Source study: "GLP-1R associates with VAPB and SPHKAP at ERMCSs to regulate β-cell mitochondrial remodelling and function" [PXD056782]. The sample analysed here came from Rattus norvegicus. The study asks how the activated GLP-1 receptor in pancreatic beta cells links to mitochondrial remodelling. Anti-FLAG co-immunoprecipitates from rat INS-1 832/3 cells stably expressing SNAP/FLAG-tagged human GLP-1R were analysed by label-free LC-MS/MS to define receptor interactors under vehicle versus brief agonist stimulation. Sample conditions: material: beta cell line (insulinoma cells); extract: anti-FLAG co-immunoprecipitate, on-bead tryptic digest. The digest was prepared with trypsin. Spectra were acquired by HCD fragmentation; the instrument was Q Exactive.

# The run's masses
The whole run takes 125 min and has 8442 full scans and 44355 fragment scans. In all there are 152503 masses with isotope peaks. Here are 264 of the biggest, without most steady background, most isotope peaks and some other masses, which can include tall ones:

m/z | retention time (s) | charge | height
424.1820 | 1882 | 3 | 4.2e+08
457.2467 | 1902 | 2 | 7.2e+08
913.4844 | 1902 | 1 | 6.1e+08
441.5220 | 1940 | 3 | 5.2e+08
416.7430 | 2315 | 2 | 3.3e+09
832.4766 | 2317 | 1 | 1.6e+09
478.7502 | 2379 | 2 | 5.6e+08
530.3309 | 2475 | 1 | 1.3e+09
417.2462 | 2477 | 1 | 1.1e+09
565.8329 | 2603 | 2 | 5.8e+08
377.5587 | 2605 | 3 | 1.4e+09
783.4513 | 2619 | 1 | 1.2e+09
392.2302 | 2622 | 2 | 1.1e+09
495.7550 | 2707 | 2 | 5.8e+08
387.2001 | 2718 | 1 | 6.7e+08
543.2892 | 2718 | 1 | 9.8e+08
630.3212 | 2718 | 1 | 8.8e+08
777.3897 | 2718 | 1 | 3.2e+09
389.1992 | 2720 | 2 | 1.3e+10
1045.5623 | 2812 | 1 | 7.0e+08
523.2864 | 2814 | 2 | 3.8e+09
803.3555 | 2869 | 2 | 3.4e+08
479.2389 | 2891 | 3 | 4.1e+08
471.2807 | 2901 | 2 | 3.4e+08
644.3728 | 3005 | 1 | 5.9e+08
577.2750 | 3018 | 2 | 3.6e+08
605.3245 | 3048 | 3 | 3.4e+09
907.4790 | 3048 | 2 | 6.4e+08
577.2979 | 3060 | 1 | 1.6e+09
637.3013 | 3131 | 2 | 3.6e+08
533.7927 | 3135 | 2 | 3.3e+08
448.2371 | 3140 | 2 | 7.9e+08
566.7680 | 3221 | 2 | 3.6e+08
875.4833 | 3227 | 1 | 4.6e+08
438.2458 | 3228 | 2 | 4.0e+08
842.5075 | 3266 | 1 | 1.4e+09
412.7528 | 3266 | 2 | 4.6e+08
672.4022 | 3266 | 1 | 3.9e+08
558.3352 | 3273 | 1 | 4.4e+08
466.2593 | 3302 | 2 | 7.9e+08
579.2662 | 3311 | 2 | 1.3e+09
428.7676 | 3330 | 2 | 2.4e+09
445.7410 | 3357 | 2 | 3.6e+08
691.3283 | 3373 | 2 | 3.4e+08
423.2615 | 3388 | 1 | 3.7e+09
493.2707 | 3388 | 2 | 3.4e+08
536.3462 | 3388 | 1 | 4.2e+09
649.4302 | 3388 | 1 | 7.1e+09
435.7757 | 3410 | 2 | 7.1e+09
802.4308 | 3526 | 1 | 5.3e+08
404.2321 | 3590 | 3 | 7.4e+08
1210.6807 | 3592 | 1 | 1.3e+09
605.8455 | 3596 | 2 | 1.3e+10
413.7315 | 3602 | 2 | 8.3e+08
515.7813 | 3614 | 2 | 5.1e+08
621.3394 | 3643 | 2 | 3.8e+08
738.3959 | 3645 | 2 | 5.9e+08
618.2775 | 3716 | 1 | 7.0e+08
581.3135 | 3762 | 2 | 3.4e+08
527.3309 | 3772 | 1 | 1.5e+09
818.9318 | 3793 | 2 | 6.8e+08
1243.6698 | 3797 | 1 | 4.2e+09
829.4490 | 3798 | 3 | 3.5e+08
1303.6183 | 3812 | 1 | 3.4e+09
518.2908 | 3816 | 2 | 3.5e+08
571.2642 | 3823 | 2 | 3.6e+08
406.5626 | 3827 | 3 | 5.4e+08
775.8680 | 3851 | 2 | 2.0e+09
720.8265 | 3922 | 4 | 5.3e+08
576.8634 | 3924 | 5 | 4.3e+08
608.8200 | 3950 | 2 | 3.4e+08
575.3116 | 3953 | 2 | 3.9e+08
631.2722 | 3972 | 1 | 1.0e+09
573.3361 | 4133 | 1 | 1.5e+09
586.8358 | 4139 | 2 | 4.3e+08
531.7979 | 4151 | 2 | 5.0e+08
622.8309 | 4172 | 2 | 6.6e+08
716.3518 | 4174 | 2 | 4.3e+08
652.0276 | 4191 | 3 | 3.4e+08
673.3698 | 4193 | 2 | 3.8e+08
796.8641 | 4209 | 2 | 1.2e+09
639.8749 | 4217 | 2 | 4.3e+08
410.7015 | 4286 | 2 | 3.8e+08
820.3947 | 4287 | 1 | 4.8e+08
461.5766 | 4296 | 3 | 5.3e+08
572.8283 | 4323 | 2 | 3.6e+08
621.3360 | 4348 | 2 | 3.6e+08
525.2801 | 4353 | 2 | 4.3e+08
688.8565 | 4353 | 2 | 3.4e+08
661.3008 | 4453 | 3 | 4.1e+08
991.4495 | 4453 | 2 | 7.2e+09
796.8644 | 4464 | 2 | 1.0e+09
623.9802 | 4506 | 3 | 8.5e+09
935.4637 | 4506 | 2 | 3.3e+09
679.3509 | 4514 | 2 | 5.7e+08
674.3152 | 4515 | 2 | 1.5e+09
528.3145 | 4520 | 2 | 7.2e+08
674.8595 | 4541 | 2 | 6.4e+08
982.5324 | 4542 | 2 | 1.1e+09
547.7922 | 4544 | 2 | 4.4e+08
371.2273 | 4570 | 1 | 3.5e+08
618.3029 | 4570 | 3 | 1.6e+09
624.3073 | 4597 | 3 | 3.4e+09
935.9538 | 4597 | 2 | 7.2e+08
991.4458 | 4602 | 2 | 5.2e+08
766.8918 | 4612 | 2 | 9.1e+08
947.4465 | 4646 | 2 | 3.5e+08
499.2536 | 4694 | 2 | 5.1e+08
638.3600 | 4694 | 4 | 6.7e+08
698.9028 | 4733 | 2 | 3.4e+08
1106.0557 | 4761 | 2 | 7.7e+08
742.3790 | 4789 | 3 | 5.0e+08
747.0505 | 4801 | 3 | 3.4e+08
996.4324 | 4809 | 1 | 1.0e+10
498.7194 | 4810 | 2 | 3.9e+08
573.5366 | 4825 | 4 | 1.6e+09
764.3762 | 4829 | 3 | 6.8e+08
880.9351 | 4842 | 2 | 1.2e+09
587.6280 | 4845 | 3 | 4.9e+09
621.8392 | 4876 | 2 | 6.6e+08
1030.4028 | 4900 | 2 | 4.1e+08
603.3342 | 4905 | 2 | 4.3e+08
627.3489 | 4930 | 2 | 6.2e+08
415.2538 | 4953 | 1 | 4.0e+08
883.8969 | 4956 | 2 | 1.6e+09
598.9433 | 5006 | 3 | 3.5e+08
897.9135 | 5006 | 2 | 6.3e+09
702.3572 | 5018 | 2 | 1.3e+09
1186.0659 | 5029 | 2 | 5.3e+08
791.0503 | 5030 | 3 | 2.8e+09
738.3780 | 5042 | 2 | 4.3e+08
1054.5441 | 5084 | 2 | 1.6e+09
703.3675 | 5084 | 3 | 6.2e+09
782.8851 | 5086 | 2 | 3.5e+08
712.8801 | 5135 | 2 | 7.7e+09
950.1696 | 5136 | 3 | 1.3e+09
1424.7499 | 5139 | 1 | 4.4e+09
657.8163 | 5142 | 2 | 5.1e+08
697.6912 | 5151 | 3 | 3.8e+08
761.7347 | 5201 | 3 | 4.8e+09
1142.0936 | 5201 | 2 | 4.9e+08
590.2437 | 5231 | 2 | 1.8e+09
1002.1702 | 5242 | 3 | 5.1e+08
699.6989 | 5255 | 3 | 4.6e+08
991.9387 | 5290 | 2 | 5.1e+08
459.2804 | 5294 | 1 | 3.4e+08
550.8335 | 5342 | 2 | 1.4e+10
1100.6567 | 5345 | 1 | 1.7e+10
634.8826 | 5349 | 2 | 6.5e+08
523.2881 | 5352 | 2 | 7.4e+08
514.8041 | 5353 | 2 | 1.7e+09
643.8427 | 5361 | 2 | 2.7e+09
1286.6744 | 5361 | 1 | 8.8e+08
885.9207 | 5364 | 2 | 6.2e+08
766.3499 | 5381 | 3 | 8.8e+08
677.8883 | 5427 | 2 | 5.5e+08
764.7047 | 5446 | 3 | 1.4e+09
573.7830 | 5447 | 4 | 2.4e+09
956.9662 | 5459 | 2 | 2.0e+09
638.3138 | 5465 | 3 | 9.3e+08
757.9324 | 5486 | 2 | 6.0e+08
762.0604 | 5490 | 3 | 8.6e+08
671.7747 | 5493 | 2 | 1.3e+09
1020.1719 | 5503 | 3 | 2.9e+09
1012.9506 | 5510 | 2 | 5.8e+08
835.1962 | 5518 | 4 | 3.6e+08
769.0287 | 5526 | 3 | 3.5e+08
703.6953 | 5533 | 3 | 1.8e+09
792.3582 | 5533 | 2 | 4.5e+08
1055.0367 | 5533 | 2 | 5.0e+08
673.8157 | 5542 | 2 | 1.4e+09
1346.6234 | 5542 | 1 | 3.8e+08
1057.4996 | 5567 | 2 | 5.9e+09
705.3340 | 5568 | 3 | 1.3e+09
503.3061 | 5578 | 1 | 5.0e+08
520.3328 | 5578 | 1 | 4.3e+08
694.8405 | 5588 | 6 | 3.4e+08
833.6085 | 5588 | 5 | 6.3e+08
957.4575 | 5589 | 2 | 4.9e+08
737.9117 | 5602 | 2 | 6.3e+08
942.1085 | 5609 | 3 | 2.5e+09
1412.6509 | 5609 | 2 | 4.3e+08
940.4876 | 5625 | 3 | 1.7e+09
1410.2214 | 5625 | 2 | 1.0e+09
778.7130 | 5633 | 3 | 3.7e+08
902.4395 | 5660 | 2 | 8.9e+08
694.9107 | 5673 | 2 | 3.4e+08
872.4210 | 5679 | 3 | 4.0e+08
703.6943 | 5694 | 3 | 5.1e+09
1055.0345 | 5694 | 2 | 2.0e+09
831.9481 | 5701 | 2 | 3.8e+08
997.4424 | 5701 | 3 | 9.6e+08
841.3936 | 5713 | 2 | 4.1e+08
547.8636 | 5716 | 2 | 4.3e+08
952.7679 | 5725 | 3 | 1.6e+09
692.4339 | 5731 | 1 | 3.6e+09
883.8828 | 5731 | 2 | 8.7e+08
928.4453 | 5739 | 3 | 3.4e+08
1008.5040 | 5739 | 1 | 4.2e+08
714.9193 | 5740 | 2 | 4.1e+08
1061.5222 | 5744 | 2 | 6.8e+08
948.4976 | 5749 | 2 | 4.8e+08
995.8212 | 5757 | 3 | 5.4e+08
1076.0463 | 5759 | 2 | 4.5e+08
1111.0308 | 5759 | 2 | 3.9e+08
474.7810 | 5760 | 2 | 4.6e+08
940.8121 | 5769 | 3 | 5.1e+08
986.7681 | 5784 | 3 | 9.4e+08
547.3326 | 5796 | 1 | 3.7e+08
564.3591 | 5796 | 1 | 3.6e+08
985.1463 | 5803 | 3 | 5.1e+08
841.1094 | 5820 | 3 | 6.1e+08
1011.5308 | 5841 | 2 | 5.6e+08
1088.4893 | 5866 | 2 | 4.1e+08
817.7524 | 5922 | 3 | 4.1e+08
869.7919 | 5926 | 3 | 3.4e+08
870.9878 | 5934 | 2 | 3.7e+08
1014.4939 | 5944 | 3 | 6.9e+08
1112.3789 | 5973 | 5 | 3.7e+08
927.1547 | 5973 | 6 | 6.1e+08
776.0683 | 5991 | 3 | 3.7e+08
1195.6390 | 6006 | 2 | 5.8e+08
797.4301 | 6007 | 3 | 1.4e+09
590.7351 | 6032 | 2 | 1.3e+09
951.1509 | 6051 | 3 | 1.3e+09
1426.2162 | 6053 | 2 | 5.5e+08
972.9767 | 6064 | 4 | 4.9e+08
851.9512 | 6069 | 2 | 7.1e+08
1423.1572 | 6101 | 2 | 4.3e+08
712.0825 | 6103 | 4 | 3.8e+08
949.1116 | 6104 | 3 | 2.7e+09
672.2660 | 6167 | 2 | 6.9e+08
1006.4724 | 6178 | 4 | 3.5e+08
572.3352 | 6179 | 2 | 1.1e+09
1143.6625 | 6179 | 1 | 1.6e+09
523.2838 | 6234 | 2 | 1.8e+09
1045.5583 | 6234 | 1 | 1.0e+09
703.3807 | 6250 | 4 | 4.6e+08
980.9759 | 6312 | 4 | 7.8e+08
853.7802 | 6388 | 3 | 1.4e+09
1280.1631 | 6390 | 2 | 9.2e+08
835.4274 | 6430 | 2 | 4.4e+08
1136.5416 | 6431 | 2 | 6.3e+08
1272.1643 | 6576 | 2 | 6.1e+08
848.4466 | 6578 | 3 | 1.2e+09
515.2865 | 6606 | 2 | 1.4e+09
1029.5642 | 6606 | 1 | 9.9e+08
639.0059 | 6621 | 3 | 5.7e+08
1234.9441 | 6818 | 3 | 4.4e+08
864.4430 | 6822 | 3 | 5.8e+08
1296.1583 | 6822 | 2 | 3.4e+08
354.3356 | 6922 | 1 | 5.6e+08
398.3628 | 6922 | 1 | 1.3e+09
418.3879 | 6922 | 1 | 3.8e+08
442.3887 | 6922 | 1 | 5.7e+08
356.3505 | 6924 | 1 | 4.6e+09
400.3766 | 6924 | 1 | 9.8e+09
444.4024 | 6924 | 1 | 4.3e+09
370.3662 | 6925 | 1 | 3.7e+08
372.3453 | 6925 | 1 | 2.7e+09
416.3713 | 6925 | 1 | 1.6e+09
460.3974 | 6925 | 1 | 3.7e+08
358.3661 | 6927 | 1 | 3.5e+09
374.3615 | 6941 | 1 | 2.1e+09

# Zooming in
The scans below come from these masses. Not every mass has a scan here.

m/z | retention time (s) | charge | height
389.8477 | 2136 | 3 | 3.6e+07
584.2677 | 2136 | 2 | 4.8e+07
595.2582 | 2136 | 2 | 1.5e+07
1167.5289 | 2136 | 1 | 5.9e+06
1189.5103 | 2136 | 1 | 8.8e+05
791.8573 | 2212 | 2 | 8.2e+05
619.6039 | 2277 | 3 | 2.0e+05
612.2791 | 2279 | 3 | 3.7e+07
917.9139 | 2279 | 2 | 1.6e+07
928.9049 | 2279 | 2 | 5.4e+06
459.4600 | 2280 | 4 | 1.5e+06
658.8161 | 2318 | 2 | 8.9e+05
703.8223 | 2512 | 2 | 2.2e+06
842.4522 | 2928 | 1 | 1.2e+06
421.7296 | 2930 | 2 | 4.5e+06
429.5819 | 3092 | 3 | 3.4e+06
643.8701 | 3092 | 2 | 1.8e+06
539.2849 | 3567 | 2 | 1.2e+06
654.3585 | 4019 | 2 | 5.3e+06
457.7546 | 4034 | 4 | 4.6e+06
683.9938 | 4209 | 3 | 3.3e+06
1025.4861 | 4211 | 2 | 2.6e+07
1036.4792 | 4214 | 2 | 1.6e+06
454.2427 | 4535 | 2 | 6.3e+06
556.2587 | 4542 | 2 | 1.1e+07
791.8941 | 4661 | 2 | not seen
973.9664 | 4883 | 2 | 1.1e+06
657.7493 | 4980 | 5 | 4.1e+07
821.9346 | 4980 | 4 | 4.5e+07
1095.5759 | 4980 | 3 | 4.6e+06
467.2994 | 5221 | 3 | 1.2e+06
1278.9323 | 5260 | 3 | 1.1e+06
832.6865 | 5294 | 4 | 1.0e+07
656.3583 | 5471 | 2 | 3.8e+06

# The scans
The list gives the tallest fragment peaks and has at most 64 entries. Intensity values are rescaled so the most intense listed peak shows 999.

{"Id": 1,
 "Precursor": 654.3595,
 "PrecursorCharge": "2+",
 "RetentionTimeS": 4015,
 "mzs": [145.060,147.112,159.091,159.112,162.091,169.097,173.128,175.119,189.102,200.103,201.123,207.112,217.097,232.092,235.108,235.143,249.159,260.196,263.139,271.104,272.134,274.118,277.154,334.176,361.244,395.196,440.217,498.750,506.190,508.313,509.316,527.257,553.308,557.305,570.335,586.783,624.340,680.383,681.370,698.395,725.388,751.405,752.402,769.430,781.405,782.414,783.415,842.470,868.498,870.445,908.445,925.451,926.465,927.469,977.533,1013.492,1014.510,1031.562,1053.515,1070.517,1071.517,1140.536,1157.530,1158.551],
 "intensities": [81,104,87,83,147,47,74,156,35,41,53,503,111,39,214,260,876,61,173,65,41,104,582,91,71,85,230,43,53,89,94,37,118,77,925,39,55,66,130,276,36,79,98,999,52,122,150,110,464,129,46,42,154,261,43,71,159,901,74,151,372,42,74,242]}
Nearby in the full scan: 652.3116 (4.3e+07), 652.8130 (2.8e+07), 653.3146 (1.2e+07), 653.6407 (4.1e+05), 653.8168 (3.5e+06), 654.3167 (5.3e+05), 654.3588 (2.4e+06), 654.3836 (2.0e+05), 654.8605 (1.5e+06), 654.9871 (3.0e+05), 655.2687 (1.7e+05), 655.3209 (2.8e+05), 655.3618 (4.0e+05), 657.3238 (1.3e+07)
Fragment matches: y1 +R at 175.119 | y5 at 570.335 | y6 +Q at 698.395 | y7 +A at 769.430 | y8 +V at 868.498 | y9 +Y at 1031.562 | b2 +YI at 277.154 | b3 +Y at 440.217 | y2-NH3 at 272.134 | y5-NH3 at 553.308 | y6-NH3 at 681.370 | y7-NH3 at 752.402 | a2 at 249.159 | PA internal at 169.097 | AQ internal at 200.103 | YV-CO internal at 235.143 | YV internal at 263.139 | YVA internal at 334.176
Hits:
  YIYVAQPALNR | 99%

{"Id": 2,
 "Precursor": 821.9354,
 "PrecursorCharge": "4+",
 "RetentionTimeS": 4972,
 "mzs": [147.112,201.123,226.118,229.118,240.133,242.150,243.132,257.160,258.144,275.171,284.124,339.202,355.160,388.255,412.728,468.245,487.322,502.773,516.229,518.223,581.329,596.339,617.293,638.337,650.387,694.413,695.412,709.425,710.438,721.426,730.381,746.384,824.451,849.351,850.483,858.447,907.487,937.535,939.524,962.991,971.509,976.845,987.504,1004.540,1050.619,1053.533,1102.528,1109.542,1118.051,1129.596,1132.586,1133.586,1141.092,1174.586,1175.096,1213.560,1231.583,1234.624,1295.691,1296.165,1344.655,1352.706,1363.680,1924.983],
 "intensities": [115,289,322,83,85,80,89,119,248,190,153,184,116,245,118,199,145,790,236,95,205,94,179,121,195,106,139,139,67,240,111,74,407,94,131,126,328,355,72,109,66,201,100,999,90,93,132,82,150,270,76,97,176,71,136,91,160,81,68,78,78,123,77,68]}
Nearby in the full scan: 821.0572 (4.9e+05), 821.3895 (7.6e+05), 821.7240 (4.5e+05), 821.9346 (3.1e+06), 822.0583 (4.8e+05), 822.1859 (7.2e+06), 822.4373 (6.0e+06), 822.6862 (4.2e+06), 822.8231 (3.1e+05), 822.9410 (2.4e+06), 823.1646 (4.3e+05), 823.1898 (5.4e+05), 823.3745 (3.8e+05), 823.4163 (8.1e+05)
Fragment matches: y1 +K at 147.112 | y2 +Q at 275.171 | y3 +I at 388.255 | y4 +V at 487.322 | y5 +Y at 650.387 | y6 +A at 721.426 | y8 +GE at 907.487 | y9 +P at 1004.540 | y9^2+ at 502.773 | y10 +E at 1133.586 | y11 +T at 1234.624 | y12 +E at 1363.680 | y13^2+ +K at 746.384 | y18^2+ at 1053.533 | y19^2+ +E at 1118.051 | y20^2+ +I at 1174.586 | y25^3+ at 976.845 | b2 +DI at 229.118 | b6 at 695.412 | b7 +E at 824.451 | b7^2+ at 412.728 | b8 +L at 937.535 | b9 +I at 1050.619 | b19^2+ at 1141.092 | y2-H2O at 257.160 | y2-NH3 at 258.144 | y9-NH3 at 987.504 | y19-NH3^2+ at 1109.542 | b3-H2O at 339.202 | b10-H2O^2+ at 581.329 | b19-NH3^2+ at 1132.586 | a2 at 201.123 | PQ internal at 226.118 | QL internal at 242.150 | LE internal at 243.132 | EPG internal at 284.124 | PGEA internal at 355.160 | PQLE internal at 468.245 | PGEAY internal at 518.223 | PGEAYV internal at 617.293 | PQLELI internal at 694.413 | y20^2+ isotope at 1175.096
Hits:
  DIKPQLELIEDEEKLKETEPGEAYVIQK | 99%

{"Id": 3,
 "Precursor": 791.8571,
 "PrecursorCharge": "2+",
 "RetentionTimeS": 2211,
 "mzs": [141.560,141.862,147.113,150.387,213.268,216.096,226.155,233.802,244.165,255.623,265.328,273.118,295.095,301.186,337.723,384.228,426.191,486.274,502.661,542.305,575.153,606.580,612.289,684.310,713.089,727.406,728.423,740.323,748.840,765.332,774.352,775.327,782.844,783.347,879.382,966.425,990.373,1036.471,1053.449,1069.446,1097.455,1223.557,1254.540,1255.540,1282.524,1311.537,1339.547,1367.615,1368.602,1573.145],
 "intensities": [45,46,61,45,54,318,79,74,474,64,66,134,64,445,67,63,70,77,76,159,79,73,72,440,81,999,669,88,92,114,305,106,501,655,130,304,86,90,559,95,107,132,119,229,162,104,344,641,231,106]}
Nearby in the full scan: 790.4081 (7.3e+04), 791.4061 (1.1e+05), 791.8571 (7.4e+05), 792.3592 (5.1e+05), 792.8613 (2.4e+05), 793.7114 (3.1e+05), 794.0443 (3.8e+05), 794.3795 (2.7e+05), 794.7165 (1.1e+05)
Fragment matches: y1 +K at 147.113 | y2 +P at 244.165 | y3 +G at 301.186 | y5 +GQ at 486.274 | y10 at 879.382 | y11 +S at 966.425 | y12 +S at 1053.449 | y14 +GL at 1223.557 | y14^2+ at 612.289 | y16 +GS at 1367.615 | y16^2+ at 684.310 | b2 +SQ at 216.096 | b3 +G at 273.118 | b13 at 1097.455 | b15 +GQ at 1282.524 | b16 +G at 1339.547 | y2-H2O at 226.155 | a13 at 1069.446 | p-H2O^2+ at 782.844 | p-NH3^2+ at 783.347
Hits:
  SQGSGLSSGGAGEGQGPK + a sodium ion in place of a proton (+21.982 Da) (site open) | 90%

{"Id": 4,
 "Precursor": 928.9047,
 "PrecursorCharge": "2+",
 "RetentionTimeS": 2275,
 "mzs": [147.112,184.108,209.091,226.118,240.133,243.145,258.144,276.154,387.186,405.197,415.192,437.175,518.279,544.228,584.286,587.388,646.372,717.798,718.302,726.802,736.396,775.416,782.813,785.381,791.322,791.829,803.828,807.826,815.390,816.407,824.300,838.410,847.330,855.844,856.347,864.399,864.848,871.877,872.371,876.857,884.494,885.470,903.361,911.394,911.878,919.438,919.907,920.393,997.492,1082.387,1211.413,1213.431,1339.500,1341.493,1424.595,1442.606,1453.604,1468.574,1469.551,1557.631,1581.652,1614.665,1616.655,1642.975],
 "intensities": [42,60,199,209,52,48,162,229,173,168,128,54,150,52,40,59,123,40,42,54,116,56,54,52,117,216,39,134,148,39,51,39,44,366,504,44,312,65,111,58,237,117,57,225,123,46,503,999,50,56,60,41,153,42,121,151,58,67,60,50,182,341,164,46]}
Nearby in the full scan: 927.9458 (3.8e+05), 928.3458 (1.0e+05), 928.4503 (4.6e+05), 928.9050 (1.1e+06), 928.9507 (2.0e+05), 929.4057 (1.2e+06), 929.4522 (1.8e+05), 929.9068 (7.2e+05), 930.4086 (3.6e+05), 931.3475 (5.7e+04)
Fragment matches: y1 +K at 147.112 | y2 +E at 276.154 | y3 +E at 405.197 | y4 +L at 518.279 | y5 +K at 646.372 | y6 +E at 775.416 | y11 at 1442.606 | y12 +D at 1557.631 | y13 +G at 1614.665 | y13^2+ at 807.826 | y14^2+ +K at 871.877 | b2 +NK at 243.145 | b4 +GD at 415.192 | b5 +E at 544.228 | b7 +E[Cation:Na]E at 824.300 | b9 +EE at 1082.387 | b10 +E at 1211.413 | b11 +K at 1339.500 | b12^2+ +L at 726.802 | b13 +E at 1581.652 | b13^2+ at 791.322 | b14^2+ +E at 855.844 | y2-H2O at 258.144 | y3-H2O at 387.186 | y11-H2O at 1424.595 | b2-NH3 at 226.118 | b12-H2O^2+ at 717.798 | b12-NH3^2+ at 718.302 | b13-NH3^2+ at 782.813 | b14-NH3^2+ at 847.330 | p-H2O^2+ at 919.907 | p-NH3^2+ at 920.393 | b13^2+ isotope at 791.829 | b14^2+ isotope at 856.347 | y14^2+ isotope at 872.371
Hits:
  NKGDEEEEEEKLEEK + a sodium ion in place of a proton (+21.982 Da) (site open) | 90%

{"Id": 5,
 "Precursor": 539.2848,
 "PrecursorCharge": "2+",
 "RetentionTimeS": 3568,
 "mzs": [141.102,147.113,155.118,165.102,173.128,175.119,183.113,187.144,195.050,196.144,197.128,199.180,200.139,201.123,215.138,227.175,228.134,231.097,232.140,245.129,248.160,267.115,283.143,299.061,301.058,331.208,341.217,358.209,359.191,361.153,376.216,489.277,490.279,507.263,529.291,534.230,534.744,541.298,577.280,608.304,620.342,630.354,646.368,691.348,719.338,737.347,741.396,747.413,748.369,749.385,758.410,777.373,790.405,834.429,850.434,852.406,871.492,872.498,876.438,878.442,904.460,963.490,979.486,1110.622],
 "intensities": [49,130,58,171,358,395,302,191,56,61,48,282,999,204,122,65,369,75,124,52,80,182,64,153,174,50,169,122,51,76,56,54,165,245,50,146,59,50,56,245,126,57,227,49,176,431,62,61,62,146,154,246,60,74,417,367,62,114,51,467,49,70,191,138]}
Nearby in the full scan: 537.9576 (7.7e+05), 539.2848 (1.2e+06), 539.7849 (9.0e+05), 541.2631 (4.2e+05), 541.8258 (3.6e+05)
Fragment matches: y1 +K at 147.113 | y2 +T at 248.160 | y3 +Q at 376.216 | y4 +M at 507.263 | y5 +T at 608.304 | y6 +E at 737.347 | y7 +I at 850.434 | b2 +NL at 228.134 | b3 +I at 341.217 | y3-H2O at 358.209 | y3-NH3 at 359.191 | y4-H2O^2+ at 245.129 | y6-H2O at 719.338 | a2 at 200.139 | TMQ internal at 361.153
Hits:
  NLIETMQTK | 99%

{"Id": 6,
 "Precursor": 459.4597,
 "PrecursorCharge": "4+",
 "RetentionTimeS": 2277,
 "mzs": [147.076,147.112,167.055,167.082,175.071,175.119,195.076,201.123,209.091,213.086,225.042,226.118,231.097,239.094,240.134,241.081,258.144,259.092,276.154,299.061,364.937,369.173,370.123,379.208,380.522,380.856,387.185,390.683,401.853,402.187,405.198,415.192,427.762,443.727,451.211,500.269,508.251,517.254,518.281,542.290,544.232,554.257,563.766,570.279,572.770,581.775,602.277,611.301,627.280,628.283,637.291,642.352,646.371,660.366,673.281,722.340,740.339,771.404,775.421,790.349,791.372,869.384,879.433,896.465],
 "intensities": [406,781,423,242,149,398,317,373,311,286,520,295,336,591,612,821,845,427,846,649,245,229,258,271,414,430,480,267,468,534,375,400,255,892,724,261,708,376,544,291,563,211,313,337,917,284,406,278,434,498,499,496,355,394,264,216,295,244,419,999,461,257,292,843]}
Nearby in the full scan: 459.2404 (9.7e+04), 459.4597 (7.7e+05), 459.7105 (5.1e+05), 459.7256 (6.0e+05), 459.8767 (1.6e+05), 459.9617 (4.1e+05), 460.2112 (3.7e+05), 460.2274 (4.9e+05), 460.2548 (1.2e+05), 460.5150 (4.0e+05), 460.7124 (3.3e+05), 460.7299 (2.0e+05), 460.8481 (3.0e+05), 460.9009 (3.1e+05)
Compared with scan 4, the neutral mass is about 21.99 Da lighter. The peaks in common include scan 4's b4, b5, y1, y2, y3, y4, y5 and y6.
Fragment matches: y1 +K at 147.112 | y2 +E at 276.154 | y3 +E at 405.198 | y4 +L at 518.281 | y5 +K at 646.371 | y6 +E at 775.421 | y8^2+ +EE at 517.254 | y9^2+ +E at 581.775 | b4 at 415.192 | b5 +E at 544.232 | b6 +E at 673.281 | y2-H2O at 258.144 | y3-H2O at 387.185 | y4-H2O at 500.269 | y6-H2O^2+ at 379.208 | y7-H2O^2+ at 443.727 | y8-H2O^2+ at 508.251 | y9-H2O^2+ at 572.770 | y10-H2O^2+ at 637.291 | b2-NH3 at 226.118
Hits:
  NKGDEEEEEEKLEEK | 99%

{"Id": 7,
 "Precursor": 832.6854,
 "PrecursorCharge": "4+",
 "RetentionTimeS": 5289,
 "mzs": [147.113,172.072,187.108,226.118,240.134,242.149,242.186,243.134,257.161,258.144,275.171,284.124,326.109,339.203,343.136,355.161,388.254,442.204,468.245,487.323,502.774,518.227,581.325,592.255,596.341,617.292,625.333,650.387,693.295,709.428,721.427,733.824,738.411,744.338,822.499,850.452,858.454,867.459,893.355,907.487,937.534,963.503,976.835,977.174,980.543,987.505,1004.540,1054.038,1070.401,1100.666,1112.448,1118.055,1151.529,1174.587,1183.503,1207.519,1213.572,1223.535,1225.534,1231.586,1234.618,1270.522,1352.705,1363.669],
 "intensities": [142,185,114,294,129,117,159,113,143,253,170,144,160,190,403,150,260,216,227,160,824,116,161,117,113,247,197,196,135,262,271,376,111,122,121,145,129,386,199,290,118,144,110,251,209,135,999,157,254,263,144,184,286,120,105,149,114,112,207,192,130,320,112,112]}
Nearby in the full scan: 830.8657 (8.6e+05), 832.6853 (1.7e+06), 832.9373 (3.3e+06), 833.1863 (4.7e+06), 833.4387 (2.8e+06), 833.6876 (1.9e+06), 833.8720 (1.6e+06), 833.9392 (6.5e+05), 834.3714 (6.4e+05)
Against scan 2, the neutral mass is about 43.00 Da heavier. Recurring here: scan 2's y8, y9, y9^2+, y11, y12, y19^2+, y20^2+ and y25^3+. Shifted by that mass: scan 2's b6 to 738.411, b7 to 867.459, b8 to 980.543.
Fragment matches: y1 +K at 147.113 | y2 +Q at 275.171 | y3 +I at 388.254 | y4 +V at 487.323 | y5 +Y at 650.387 | y6 +A at 721.427 | y7 +E at 850.452 | y8 +G at 907.487 | y9 +P at 1004.540 | y9^2+ at 502.774 | y11 +TE at 1234.618 | y12 +E at 1363.669 | y19^2+ at 1118.055 | y20^2+ +I at 1174.587 | y25^3+ at 976.835 | b5 at 625.333 | b6 +L at 738.411 | b7 +E at 867.459 | b8 +L at 980.543 | y2-H2O at 257.161 | y2-NH3 at 258.144 | y9-NH3 at 987.505 | y15-NH3^2+ at 858.454 | b4-H2O^2+ at 240.134 | b8-NH3 at 963.503 | PQ internal at 226.118 | QL internal at 242.149 | IK internal at 242.186 | LE internal at 243.134 | EPG internal at 284.124 | PQL internal at 339.203 | PGEA internal at 355.161 | PQLE internal at 468.245 | PGEAY internal at 518.227 | PQLEL internal at 581.325 | PGEAYV internal at 617.292 | y25^3+ isotope at 977.174
Hits:
  [Carbamyl]-DIKPQLELIEDEEKLKETEPGEAYVIQK | 80%

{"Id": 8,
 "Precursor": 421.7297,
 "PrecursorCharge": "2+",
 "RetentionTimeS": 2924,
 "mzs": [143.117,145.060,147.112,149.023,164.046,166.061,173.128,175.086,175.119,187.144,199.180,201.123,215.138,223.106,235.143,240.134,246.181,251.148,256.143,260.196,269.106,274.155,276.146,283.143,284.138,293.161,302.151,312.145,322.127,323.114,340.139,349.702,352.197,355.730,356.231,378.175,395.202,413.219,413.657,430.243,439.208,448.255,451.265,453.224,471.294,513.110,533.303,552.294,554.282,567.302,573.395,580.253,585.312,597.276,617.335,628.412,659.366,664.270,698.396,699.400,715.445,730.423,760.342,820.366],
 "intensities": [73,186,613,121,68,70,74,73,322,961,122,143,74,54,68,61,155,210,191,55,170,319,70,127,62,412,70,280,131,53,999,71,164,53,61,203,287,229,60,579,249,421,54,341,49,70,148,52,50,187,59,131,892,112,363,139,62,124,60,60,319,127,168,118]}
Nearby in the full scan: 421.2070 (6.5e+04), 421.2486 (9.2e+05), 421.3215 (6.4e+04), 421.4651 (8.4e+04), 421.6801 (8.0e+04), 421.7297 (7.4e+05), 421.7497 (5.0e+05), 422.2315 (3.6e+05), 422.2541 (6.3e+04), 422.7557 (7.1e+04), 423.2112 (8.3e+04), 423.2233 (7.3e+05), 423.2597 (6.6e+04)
Fragment matches: y1 +K at 147.112 | y2 +V at 246.181 | y4 +VC at 448.255 | y5 +H at 585.312 | y5^2+ at 293.161 | b4 at 395.202 | b6 +VC at 597.276 | y4-H2O at 430.243 | b3-H2O at 240.134 | p-NH3^2+ at 413.219 | VCV internal at 302.151 | HVC internal at 340.139 | HVCV internal at 439.208
Hits:
  SVAHVCVK | 85%

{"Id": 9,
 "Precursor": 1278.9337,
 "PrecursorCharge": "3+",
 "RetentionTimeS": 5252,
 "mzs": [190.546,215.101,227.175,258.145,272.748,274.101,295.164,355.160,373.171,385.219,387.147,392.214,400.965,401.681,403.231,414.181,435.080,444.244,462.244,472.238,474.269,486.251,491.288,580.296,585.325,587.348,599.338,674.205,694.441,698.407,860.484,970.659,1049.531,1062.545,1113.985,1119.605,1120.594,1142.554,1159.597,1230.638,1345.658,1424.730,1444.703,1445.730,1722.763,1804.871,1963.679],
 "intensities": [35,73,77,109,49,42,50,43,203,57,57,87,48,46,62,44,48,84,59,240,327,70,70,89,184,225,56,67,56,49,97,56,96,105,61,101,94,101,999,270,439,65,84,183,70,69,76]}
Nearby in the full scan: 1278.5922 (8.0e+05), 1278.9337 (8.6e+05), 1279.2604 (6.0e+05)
Fragment matches: y3 +QQK at 403.231 | y4 +A at 474.269 | y5 +I at 587.348 | y8 +SSV at 860.484 | y10 +SD at 1062.545 | y11 +P at 1159.597 | y11^2+ at 580.296 | y12 +A at 1230.638 | y13 +D at 1345.658 | y14 +V at 1444.703 | b2 +VD at 215.101 | b4 +TG at 373.171 | b5 +V at 472.238 | b6 +I at 585.325 | b7 +L at 698.407 | b11 at 1142.554 | y2-NH3 at 258.145 | y3-H2O at 385.219 | y32-NH3^2+ at 1722.763 | b4-H2O at 355.160 | a5 at 444.244 | IL internal at 227.175 | DTG internal at 274.101 | PSDS internal at 387.147
Hits:
  VDTGVILEEGELKDDGEDSEMQVDAPSDSSVIAQQK selected as M+1 | 90%

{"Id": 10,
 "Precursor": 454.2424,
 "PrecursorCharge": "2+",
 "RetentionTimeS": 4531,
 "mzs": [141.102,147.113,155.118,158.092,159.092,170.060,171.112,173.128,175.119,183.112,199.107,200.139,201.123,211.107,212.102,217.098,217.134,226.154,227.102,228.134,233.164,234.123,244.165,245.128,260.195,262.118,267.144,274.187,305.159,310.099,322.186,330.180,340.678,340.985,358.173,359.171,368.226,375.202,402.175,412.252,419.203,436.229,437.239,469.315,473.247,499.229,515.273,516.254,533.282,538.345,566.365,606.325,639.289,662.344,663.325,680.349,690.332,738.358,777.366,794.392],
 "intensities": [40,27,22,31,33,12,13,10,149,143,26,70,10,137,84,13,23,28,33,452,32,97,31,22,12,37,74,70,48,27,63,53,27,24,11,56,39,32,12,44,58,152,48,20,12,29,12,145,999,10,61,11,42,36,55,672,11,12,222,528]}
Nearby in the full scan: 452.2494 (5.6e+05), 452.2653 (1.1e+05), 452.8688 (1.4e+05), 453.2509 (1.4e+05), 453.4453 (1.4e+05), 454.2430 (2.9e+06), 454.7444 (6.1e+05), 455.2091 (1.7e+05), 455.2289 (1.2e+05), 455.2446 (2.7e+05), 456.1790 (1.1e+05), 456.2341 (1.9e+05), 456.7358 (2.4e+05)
Fragment matches: y1 +R at 175.119 | y2 +F at 322.186 | y3 +N at 436.229 | y4 +P at 533.282 | y4^2+ at 267.144 | y5 +F at 680.349 | y5^2+ at 340.678 | y6 +N at 794.392 | b2 +IN at 228.134 | b3 +F at 375.202 | y1-NH3 at 158.092 | y2-NH3 at 305.159 | y3-NH3 at 419.203 | y4-H2O at 515.273 | y4-NH3 at 516.254 | y5-NH3 at 663.325 | y6-NH3 at 777.366 | b2-NH3 at 211.107 | b3-NH3 at 358.173 | a2 at 200.139 | PN internal at 212.102 | FP-CO internal at 217.134 | NF-CO internal at 234.123 | FP internal at 245.128 | NF internal at 262.118 | NFP internal at 359.171
Hits:
  INFPNFR | 99%

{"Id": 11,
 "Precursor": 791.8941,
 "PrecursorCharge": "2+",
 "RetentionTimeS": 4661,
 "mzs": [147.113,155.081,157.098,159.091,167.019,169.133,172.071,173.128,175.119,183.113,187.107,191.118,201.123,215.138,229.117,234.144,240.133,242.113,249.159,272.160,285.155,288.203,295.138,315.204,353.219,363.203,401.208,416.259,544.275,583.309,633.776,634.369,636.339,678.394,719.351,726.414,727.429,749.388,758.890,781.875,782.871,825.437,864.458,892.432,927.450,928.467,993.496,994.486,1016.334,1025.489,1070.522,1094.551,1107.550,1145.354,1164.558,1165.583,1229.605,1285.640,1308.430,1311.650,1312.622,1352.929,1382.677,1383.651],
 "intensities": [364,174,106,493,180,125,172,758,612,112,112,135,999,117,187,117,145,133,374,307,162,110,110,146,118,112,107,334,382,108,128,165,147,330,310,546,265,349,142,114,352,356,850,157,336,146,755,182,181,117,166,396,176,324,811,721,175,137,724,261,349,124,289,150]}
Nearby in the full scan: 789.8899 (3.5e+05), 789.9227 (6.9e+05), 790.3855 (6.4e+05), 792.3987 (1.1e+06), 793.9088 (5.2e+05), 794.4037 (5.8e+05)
Fragment matches: y1 +R at 175.119 | y4 +AAV at 416.259 | y6 +YV at 678.394 | y8 +GE at 864.458 | y9 +E at 993.496 | y10 +N at 1107.550 | y11 +G at 1164.558 | y12 +F at 1311.650 | y13 +A at 1382.677 | b2 +SI at 201.123 | b3 +A at 272.160 | b2-H2O at 183.113 | a2 at 173.128
Hits:
  SIAFGNEGEYVAAVR | 99%

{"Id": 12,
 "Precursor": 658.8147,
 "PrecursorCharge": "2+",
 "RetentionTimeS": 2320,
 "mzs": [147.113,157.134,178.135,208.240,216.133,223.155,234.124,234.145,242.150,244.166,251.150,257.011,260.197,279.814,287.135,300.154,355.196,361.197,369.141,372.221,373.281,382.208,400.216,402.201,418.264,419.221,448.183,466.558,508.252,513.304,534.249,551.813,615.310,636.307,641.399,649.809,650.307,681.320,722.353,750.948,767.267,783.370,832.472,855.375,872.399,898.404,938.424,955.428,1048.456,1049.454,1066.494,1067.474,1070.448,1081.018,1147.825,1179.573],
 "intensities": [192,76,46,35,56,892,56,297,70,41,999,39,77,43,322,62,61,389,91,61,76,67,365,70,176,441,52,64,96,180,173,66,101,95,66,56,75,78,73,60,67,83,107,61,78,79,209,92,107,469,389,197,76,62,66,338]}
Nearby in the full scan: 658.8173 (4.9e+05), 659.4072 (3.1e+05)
Fragment matches: y1 +K at 147.113 | y2 +S at 234.145 | y4 +GQ at 419.221 | y5 +D at 534.249 | y6 +F at 681.320 | y8 +EQ at 938.424 | y9 +Q at 1066.494 | y10 +L at 1179.573 | b2 +HL at 251.150 | b4 +QE at 508.252 | b5 +Q at 636.307 | b6 +F at 783.370 | b7 +D at 898.404 | b8 +G at 955.428 | y2-H2O at 216.133 | y4-NH3 at 402.201 | y9-H2O at 1048.456 | y9-NH3 at 1049.454 | b3-H2O at 361.197 | a2 at 223.155 | p-H2O^2+ at 649.809 | p-NH3^2+ at 650.307 | LQ internal at 242.150 | QFDG internal at 448.183
Hits:
  HLQEQFDGQSK | 99%

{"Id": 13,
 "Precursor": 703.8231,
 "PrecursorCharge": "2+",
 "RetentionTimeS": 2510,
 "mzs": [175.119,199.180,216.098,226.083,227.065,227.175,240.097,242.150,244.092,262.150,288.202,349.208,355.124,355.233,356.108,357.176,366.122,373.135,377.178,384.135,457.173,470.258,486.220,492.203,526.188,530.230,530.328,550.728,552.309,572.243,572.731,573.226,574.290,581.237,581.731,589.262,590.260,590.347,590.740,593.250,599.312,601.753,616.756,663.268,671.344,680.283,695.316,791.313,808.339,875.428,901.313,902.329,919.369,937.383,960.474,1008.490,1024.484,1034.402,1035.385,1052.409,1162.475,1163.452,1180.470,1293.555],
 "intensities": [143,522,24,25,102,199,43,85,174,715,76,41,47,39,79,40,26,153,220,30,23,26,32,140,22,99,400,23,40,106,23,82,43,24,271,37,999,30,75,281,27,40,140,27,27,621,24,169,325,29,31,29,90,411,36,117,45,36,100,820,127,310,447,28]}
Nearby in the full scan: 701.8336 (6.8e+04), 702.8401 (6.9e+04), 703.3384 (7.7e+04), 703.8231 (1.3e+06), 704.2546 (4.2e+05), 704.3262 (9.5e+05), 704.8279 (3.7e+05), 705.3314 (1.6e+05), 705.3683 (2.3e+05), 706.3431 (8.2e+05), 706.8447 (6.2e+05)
Fragment matches: y1 +R at 175.119 | y2 +S at 262.150 | y3 +D at 377.178 | y4 +D at 492.203 | y5 +T at 593.250 | y6 +S at 680.283 | y7 +Q at 808.339 | y8 +E at 937.383 | y9 +D at 1052.409 | y10 +Q at 1180.470 | y10^2+ at 590.740 | y11 +L at 1293.555 | b2 +LL at 227.175 | b3 +Q at 355.233 | b4 +D at 470.258 | y7-NH3 at 791.313 | y8-H2O at 919.369 | y9-H2O at 1034.402 | y9-NH3 at 1035.385 | y10-NH3 at 1163.452 | y10-H2O^2+ at 581.731 | a2 at 199.180 | p-NH3^2+ at 695.316 | QS internal at 216.098 | LQ internal at 242.150 | QD internal at 244.092 | QDE-H2O internal at 355.124 | LQD internal at 357.176 | QDE internal at 373.135 | LQDE internal at 486.220
Hits:
  LLQDEQSTDDSR | 99%

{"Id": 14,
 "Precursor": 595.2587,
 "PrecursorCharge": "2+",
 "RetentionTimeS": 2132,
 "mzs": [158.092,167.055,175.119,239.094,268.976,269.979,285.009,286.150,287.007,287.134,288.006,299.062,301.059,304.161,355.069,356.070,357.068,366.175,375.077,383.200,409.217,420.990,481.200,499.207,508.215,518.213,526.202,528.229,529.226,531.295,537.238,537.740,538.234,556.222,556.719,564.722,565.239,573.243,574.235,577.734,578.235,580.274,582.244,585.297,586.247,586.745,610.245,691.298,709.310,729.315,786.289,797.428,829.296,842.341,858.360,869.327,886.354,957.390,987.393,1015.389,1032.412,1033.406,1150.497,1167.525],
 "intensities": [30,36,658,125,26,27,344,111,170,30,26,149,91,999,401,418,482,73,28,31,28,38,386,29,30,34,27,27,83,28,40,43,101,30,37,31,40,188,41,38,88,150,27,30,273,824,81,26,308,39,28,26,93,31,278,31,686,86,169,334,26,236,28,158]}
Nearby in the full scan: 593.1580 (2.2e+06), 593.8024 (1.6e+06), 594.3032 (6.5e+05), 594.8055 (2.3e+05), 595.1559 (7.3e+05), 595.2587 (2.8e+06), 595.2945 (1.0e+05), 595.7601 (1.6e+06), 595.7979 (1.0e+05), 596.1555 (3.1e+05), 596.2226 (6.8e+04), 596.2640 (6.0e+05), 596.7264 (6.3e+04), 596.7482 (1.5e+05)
Fragment matches: y1 +R at 175.119 | y2 +E at 304.161 | y4 +FE at 580.274 | y5 +E at 709.310 | y8^2+ +TKD[Cation:Na] at 538.234 | b4 at 481.200 | b5 +E at 610.245 | b7 +FE at 886.354 | b8 +E at 1015.389 | y1-NH3 at 158.092 | y2-H2O at 286.150 | y2-NH3 at 287.134 | y5-H2O at 691.298 | y6-NH3 at 829.296 | y7-NH3 at 957.390 | y8-H2O^2+ at 529.226 | b7-NH3 at 869.327 | b8-H2O^2+ at 499.207 | a5 at 582.244 | a7 at 858.360 | p-H2O^2+ at 586.247 | p-NH3^2+ at 586.745
Hits:
  NTKDEFEER plus a sodium ion in place of a proton (+21.982 Da), site not determined | 90%

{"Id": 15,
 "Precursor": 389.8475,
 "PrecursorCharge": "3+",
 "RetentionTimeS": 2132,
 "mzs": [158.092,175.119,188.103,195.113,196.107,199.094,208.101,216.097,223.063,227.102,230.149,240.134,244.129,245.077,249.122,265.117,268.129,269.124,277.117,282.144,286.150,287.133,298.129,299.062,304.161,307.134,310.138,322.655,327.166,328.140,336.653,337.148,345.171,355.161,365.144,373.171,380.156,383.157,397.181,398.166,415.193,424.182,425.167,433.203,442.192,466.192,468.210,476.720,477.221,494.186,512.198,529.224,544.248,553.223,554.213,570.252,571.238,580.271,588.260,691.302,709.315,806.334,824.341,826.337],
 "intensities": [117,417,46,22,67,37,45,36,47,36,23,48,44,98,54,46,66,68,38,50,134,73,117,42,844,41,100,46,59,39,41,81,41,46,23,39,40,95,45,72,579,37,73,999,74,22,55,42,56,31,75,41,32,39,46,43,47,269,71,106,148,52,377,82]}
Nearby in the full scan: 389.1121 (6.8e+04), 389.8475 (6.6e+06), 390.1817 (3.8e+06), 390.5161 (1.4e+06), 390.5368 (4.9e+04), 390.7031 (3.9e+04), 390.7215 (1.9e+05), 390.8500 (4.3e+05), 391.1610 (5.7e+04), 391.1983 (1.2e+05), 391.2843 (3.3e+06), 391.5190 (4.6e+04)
Against scan 14, this peptide measures about 21.98 Da lighter. Recurring here: scan 14's y1, y2, y4 and y5. Moved by the same mass: scan 14's b5 to 588.260.
Fragment matches: y1 +R at 175.119 | y2 +E at 304.161 | y3 +E at 433.203 | y4 +F at 580.271 | y5 +E at 709.315 | y5^2+ at 355.161 | y6 +D at 824.341 | y7^2+ +K at 476.720 | b2 +NT at 216.097 | b5 +KDE at 588.260 | y1-NH3 at 158.092 | y2-H2O at 286.150 | y2-NH3 at 287.133 | y3-H2O at 415.193 | y3-H2O^2+ at 208.101 | y5-H2O at 691.302 | y6-H2O at 806.334 | y7-NH3^2+ at 468.210 | b3-NH3 at 327.166 | b4-NH3 at 442.192 | b5-H2O at 570.252 | b5-NH3 at 571.238 | a2 at 188.103 | TK internal at 230.149 | KD internal at 244.129 | DE internal at 245.077 | EF-CO internal at 249.122 | EF internal at 277.117 | KDE internal at 373.171
Hits:
  NTKDEFEER | 99%

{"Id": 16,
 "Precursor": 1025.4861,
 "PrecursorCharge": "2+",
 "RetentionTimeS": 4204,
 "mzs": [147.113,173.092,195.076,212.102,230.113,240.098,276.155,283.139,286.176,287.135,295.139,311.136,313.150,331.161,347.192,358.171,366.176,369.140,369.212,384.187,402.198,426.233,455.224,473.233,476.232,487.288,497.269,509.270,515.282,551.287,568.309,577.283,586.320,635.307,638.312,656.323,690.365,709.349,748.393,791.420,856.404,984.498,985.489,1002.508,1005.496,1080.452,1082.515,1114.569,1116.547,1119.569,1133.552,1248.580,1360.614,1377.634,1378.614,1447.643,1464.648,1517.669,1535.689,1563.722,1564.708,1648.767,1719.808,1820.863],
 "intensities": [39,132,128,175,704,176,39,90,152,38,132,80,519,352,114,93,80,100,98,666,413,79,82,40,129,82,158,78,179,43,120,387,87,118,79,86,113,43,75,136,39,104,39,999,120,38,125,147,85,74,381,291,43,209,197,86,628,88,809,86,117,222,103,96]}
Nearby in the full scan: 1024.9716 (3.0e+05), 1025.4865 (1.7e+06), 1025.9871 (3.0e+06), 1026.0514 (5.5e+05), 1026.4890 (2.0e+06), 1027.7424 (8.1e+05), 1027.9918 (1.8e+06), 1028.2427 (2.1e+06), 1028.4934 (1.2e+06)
Fragment matches: y1 +K at 147.113 | y2 +E at 276.155 | y3 +A at 347.192 | y4 +E at 476.232 | y5 +T at 577.283 | y6 +L at 690.365 | y7 +T at 791.420 | y9 +PN at 1002.508 | y10 +M at 1133.552 | y11 +D at 1248.580 | y12 +E at 1377.634 | y13 +S at 1464.648 | y14 +A at 1535.689 | y15 +I at 1648.767 | y16 +A at 1719.808 | y17 +T at 1820.863 | b2 +TQ at 230.113 | b3 +T at 331.161 | b4 +A at 402.198 | b5 +I at 515.282 | b6 +A at 586.320 | b13 at 1360.614 | y9-H2O at 984.498 | y9-NH3 at 985.489 | y14-H2O at 1517.669 | b2-H2O at 212.102 | b3-H2O at 313.150 | b4-H2O at 384.187 | b5-H2O at 497.269 | b6-H2O at 568.309 | b7-NH3 at 656.323 | a5 at 487.288 | TA internal at 173.092 | TAI internal at 286.176 | PNTL internal at 426.233
Hits:
  TQTAIASEDMPNTLTEAEK | 99%

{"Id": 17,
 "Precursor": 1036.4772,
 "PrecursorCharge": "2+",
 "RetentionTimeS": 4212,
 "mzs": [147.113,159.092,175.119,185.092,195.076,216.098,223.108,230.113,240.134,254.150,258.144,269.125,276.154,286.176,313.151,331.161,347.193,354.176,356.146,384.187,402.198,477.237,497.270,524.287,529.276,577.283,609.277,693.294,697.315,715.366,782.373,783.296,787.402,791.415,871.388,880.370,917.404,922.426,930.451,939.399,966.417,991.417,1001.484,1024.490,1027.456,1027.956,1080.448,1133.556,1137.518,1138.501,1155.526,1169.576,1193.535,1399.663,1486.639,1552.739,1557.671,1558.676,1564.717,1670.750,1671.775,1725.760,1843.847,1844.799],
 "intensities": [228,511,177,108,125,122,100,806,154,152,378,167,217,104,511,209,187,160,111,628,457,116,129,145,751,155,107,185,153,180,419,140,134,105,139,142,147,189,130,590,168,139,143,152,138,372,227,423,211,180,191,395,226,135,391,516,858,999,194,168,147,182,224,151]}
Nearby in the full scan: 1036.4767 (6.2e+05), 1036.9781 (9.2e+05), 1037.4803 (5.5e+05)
Against scan 16, the neutral mass is about 21.98 Da heavier. Shared peaks include scan 16's b3, b4, y1, y2, y3, y5, y7 and y10. Moved by the same mass: that scan's y13 to 1486.639, y14 to 1557.671, y15 to 1670.750.
Fragment matches: y1 +K at 147.113 | y2 +E at 276.154 | y3 +A at 347.193 | y5 +TE at 577.283 | y7 +TL at 791.415 | y10 +MPN at 1133.556 | y13 +SE[Cation:Na]D at 1486.639 | y14 +A at 1557.671 | y15 +I at 1670.750 | b2 +TQ at 230.113 | b3 +T at 331.161 | b4 +A at 402.198 | b9 at 939.399 | b16 at 1725.760 | y2-H2O at 258.144 | b3-H2O at 313.151 | b4-H2O at 384.187 | b5-H2O at 497.270 | p-NH3^2+ at 1027.956 | NT internal at 216.098 | TAI internal at 286.176 | y14 isotope at 1558.676
Hits:
  TQTAIASEDMPNTLTEAEK and a sodium ion in place of a proton (+21.982 Da), position not fixed by the fragments | 90%

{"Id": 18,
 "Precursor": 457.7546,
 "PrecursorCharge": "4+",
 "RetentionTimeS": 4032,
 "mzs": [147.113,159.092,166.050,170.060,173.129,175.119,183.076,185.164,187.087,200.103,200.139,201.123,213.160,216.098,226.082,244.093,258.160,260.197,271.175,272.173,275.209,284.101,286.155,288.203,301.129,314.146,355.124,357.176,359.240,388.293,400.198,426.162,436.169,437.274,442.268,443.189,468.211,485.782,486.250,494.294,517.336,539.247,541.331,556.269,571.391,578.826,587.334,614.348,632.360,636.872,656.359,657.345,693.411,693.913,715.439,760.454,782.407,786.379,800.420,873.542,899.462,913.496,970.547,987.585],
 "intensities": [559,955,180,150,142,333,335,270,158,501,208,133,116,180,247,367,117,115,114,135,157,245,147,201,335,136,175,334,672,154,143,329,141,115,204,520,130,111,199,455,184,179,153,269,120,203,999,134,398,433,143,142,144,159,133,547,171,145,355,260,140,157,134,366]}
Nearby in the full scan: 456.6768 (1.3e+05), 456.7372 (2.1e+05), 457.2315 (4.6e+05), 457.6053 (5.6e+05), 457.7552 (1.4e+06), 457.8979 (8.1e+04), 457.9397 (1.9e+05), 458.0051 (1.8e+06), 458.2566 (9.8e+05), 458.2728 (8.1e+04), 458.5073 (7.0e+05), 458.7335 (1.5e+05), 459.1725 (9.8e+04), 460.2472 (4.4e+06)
Fragment matches: y1 +K at 147.113 | y2 +K at 275.209 | y3 +L at 388.293 | y4 +E at 517.336 | y5 +D at 632.360 | y6 +K at 760.454 | y7 +I at 873.542 | y7^2+ at 437.274 | y8 +N at 987.585 | y8^2+ at 494.294 | y9^2+ +W at 587.334 | y10^2+ +V at 636.872 | y11^2+ +L at 693.411 | b2 +AQ at 200.103 | b3 +N at 314.146 | b4 +E at 443.189 | b5 +L at 556.269 | y5-H2O at 614.348 | y8-NH3 at 970.547 | y8-NH3^2+ at 485.782 | y9-NH3^2+ at 578.826 | b2-NH3 at 183.076 | b4-NH3 at 426.162 | b5-NH3 at 539.247 | a3 at 286.155 | LV-CO internal at 185.164 | LV internal at 213.160 | NE-CO internal at 216.098 | NE-H2O internal at 226.082 | NE internal at 244.093 | WN internal at 301.129 | NEL internal at 357.176 | VWN internal at 400.198 | immonium W at 159.092 | y11^2+ isotope at 693.913
Hits:
  AQNELVWNIKDELKK | 99%

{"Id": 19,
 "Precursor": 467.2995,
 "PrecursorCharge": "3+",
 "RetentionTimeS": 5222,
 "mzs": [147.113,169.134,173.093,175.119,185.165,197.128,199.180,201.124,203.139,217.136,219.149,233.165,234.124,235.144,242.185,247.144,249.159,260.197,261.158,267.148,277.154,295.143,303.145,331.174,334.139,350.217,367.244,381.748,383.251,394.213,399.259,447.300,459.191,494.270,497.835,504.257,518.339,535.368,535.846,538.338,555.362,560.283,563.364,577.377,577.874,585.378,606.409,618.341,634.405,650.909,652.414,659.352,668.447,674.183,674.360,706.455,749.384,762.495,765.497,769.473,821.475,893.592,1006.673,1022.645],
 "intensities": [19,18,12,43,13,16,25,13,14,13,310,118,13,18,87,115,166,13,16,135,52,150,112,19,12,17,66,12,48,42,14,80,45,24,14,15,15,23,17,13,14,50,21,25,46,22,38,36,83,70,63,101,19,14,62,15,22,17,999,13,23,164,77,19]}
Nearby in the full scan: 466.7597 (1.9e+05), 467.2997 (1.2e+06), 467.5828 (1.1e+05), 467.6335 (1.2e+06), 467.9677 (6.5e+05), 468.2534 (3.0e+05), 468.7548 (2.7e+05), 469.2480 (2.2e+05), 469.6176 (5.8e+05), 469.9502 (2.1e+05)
Fragment matches: y2 +AL at 203.139 | y4 +PV at 399.259 | y5 +R at 555.362 | y6 +L at 668.447 | y7 +P at 765.497 | y7^2+ at 383.251 | y8 +K at 893.592 | y8^2+ at 447.300 | y9 +L at 1006.673 | y10^2+ +F at 577.377 | y11^2+ +F at 650.909 | b2 +VF at 247.144 | b3 +F at 394.213 | y5-NH3 at 538.338 | a2 at 219.149 | PV-CO internal at 169.134 | PV internal at 197.128 | FL-CO internal at 233.165 | LK internal at 242.185 | FL internal at 261.158 | FF-CO internal at 267.148 | FF internal at 295.143 | PLR internal at 367.244 | PLRPV internal at 563.364 | PLRPVA internal at 634.405
Hits:
  VFFLKPLRPVAL | 99%

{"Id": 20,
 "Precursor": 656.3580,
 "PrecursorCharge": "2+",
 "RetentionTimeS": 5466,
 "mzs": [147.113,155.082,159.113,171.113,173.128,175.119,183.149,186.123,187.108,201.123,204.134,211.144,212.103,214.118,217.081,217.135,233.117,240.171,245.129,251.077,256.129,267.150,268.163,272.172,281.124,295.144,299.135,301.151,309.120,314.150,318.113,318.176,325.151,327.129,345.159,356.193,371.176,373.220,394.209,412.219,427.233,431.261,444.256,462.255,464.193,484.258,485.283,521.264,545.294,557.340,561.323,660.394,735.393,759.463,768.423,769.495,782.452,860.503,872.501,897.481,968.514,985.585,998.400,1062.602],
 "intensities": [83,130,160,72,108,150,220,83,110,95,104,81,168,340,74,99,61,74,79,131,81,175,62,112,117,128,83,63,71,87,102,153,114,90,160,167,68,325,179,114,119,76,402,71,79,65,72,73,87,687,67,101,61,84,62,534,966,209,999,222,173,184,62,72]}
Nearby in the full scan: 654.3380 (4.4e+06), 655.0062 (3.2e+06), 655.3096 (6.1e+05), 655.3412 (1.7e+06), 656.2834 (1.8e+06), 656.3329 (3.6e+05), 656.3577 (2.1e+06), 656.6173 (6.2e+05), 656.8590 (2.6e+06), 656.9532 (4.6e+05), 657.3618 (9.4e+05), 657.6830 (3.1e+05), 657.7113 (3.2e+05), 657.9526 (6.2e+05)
Fragment matches: y1 +R at 175.119 | y3 +PT at 373.220 | y4 +A at 444.256 | y5 +L at 557.340 | y7 +LV at 769.495 | y8 +C at 872.501 | y9 +I at 985.585 | b4 at 327.129 | y3-NH3 at 356.193 | y4-NH3 at 427.233 | y11-H2O^2+ at 561.323 | b4-H2O at 309.120 | a4 at 299.135 | GPI internal at 268.163 | PIC internal at 314.150 | GPIC internal at 371.176
Hits:
  GDGPICLVLAPTR | 99%

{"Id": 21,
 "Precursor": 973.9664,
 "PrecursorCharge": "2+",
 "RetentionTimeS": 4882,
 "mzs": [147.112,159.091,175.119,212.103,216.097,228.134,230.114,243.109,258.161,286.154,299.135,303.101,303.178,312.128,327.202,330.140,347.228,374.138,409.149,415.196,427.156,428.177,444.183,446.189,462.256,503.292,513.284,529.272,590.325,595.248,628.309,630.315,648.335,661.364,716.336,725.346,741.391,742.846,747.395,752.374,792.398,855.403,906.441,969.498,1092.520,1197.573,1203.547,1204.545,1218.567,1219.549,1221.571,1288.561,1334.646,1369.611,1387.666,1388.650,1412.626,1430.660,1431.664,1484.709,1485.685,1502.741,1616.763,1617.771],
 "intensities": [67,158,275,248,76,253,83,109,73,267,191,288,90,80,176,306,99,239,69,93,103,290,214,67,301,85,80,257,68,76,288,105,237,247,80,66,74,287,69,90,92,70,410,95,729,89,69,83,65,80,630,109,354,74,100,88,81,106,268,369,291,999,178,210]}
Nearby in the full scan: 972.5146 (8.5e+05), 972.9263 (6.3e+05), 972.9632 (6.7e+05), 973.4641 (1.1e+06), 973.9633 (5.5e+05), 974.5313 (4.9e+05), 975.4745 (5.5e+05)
Fragment matches: y1 +R at 175.119 | y2 +Q at 303.178 | y4 +SI at 503.292 | y5 +S at 590.325 | y6 +A at 661.364 | y7 +M at 792.398 | y8 +N at 906.441 | y9 +W at 1092.520 | y10 +E at 1221.571 | y11 +L at 1334.646 | y13 +PA at 1502.741 | y14 +N at 1616.763 | b3 +NSQ at 330.140 | b4 +N at 444.183 | b7 +PAL at 725.346 | y2-NH3 at 286.154 | y10-H2O at 1203.547 | y10-NH3 at 1204.545 | y12-H2O at 1387.666 | y12-NH3 at 1388.650 | y13-H2O at 1484.709 | b3-H2O at 312.128 | b4-NH3 at 427.156 | b6-NH3 at 595.248 | NP internal at 212.103 | SQ internal at 216.097 | QN internal at 243.109 | immonium W at 159.091 | y14 isotope at 1617.771
Hits:
  NSQNPALEWNMASSIQR selected as M+1 | 99%

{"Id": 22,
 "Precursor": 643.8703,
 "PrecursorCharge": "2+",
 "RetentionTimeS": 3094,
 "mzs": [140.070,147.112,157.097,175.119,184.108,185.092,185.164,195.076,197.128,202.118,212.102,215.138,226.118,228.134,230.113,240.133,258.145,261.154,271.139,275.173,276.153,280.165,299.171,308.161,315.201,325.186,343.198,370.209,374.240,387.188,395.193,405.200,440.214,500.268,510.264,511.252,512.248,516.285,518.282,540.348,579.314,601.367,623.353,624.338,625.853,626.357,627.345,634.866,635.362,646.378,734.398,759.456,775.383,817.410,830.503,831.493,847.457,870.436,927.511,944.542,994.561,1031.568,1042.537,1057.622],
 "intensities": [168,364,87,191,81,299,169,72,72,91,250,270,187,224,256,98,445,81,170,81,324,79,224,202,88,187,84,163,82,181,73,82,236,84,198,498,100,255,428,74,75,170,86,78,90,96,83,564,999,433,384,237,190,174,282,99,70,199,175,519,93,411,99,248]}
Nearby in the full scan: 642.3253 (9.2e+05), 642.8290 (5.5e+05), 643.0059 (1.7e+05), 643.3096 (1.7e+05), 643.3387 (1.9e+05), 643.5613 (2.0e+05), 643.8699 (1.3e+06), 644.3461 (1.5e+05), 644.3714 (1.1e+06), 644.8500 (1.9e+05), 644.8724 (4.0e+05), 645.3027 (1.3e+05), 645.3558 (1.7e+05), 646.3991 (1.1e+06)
Fragment matches: y1 +K at 147.112 | y2 +E at 276.153 | y3 +E at 405.200 | y4 +L at 518.282 | y5 +K at 646.378 | y6 +I at 759.456 | y7 +A at 830.503 | y8 +N at 944.542 | y9 +L at 1057.622 | b2 +QT at 230.113 | b3 +L at 343.198 | y2-H2O at 258.145 | y3-H2O at 387.188 | y4-H2O at 500.268 | y8-NH3 at 927.511 | b2-H2O at 212.102 | b3-H2O at 325.186 | b4-NH3 at 440.214 | b5-H2O at 510.264 | b5-NH3 at 511.252 | b6-H2O at 623.353 | b6-NH3 at 624.338 | b9-NH3 at 994.561 | a2 at 202.118 | a3 at 315.201 | p-H2O^2+ at 634.866 | p-NH3^2+ at 635.362 | TL-H2O internal at 197.128 | TL internal at 215.138 | LN internal at 228.134 | LNA internal at 299.171
Hits:
  QTLNAIKLEEK | 99%

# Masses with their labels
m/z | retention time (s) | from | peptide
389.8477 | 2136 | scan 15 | NTKDEFEER
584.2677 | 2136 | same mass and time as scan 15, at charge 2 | NTKDEFEER
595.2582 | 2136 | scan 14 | NTKDEFEER and a sodium ion in place of a proton (+21.982 Da), position not fixed by the fragments
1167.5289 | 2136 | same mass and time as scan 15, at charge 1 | NTKDEFEER
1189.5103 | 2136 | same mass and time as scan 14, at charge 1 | NTKDEFEER with a sodium ion in place of a proton (+21.982 Da) (unlocalised)
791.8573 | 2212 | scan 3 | SQGSGLSSGGAGEGQGPK plus a sodium ion in place of a proton (+21.982 Da), site not determined
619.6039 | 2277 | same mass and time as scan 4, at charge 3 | NKGDEEEEEEKLEEK and a sodium ion in place of a proton (+21.982 Da), position not fixed by the fragments
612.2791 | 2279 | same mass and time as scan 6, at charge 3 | NKGDEEEEEEKLEEK
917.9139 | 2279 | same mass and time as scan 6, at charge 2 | NKGDEEEEEEKLEEK
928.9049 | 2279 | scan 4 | NKGDEEEEEEKLEEK with a sodium ion in place of a proton (+21.982 Da); the site is not settled
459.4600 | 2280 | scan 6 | NKGDEEEEEEKLEEK
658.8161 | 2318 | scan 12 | HLQEQFDGQSK
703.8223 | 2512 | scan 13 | LLQDEQSTDDSR
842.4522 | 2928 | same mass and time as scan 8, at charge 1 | SVAHVCVK
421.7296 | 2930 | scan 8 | SVAHVCVK
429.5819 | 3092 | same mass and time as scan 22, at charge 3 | QTLNAIKLEEK
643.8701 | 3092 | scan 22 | QTLNAIKLEEK
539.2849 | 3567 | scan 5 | NLIETMQTK
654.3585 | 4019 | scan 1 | YIYVAQPALNR
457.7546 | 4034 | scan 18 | AQNELVWNIKDELKK
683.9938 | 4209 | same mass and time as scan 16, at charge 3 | TQTAIASEDMPNTLTEAEK
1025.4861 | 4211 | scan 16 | TQTAIASEDMPNTLTEAEK
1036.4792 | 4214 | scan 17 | TQTAIASEDMPNTLTEAEK with a sodium ion in place of a proton (+21.982 Da); the site is not settled
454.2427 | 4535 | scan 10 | INFPNFR
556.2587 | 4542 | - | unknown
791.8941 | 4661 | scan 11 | SIAFGNEGEYVAAVR
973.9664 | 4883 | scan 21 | NSQNPALEWNMASSIQR selected as M+1
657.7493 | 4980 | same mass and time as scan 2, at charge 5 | DIKPQLELIEDEEKLKETEPGEAYVIQK
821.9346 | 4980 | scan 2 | DIKPQLELIEDEEKLKETEPGEAYVIQK
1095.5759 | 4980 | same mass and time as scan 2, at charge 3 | DIKPQLELIEDEEKLKETEPGEAYVIQK
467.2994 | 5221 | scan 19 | VFFLKPLRPVAL
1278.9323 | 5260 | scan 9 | VDTGVILEEGELKDDGEDSEMQVDAPSDSSVIAQQK selected as M+1
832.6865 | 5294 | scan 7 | [Carbamyl]-DIKPQLELIEDEEKLKETEPGEAYVIQK (uncertain)
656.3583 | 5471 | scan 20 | GDGPICLVLAPTR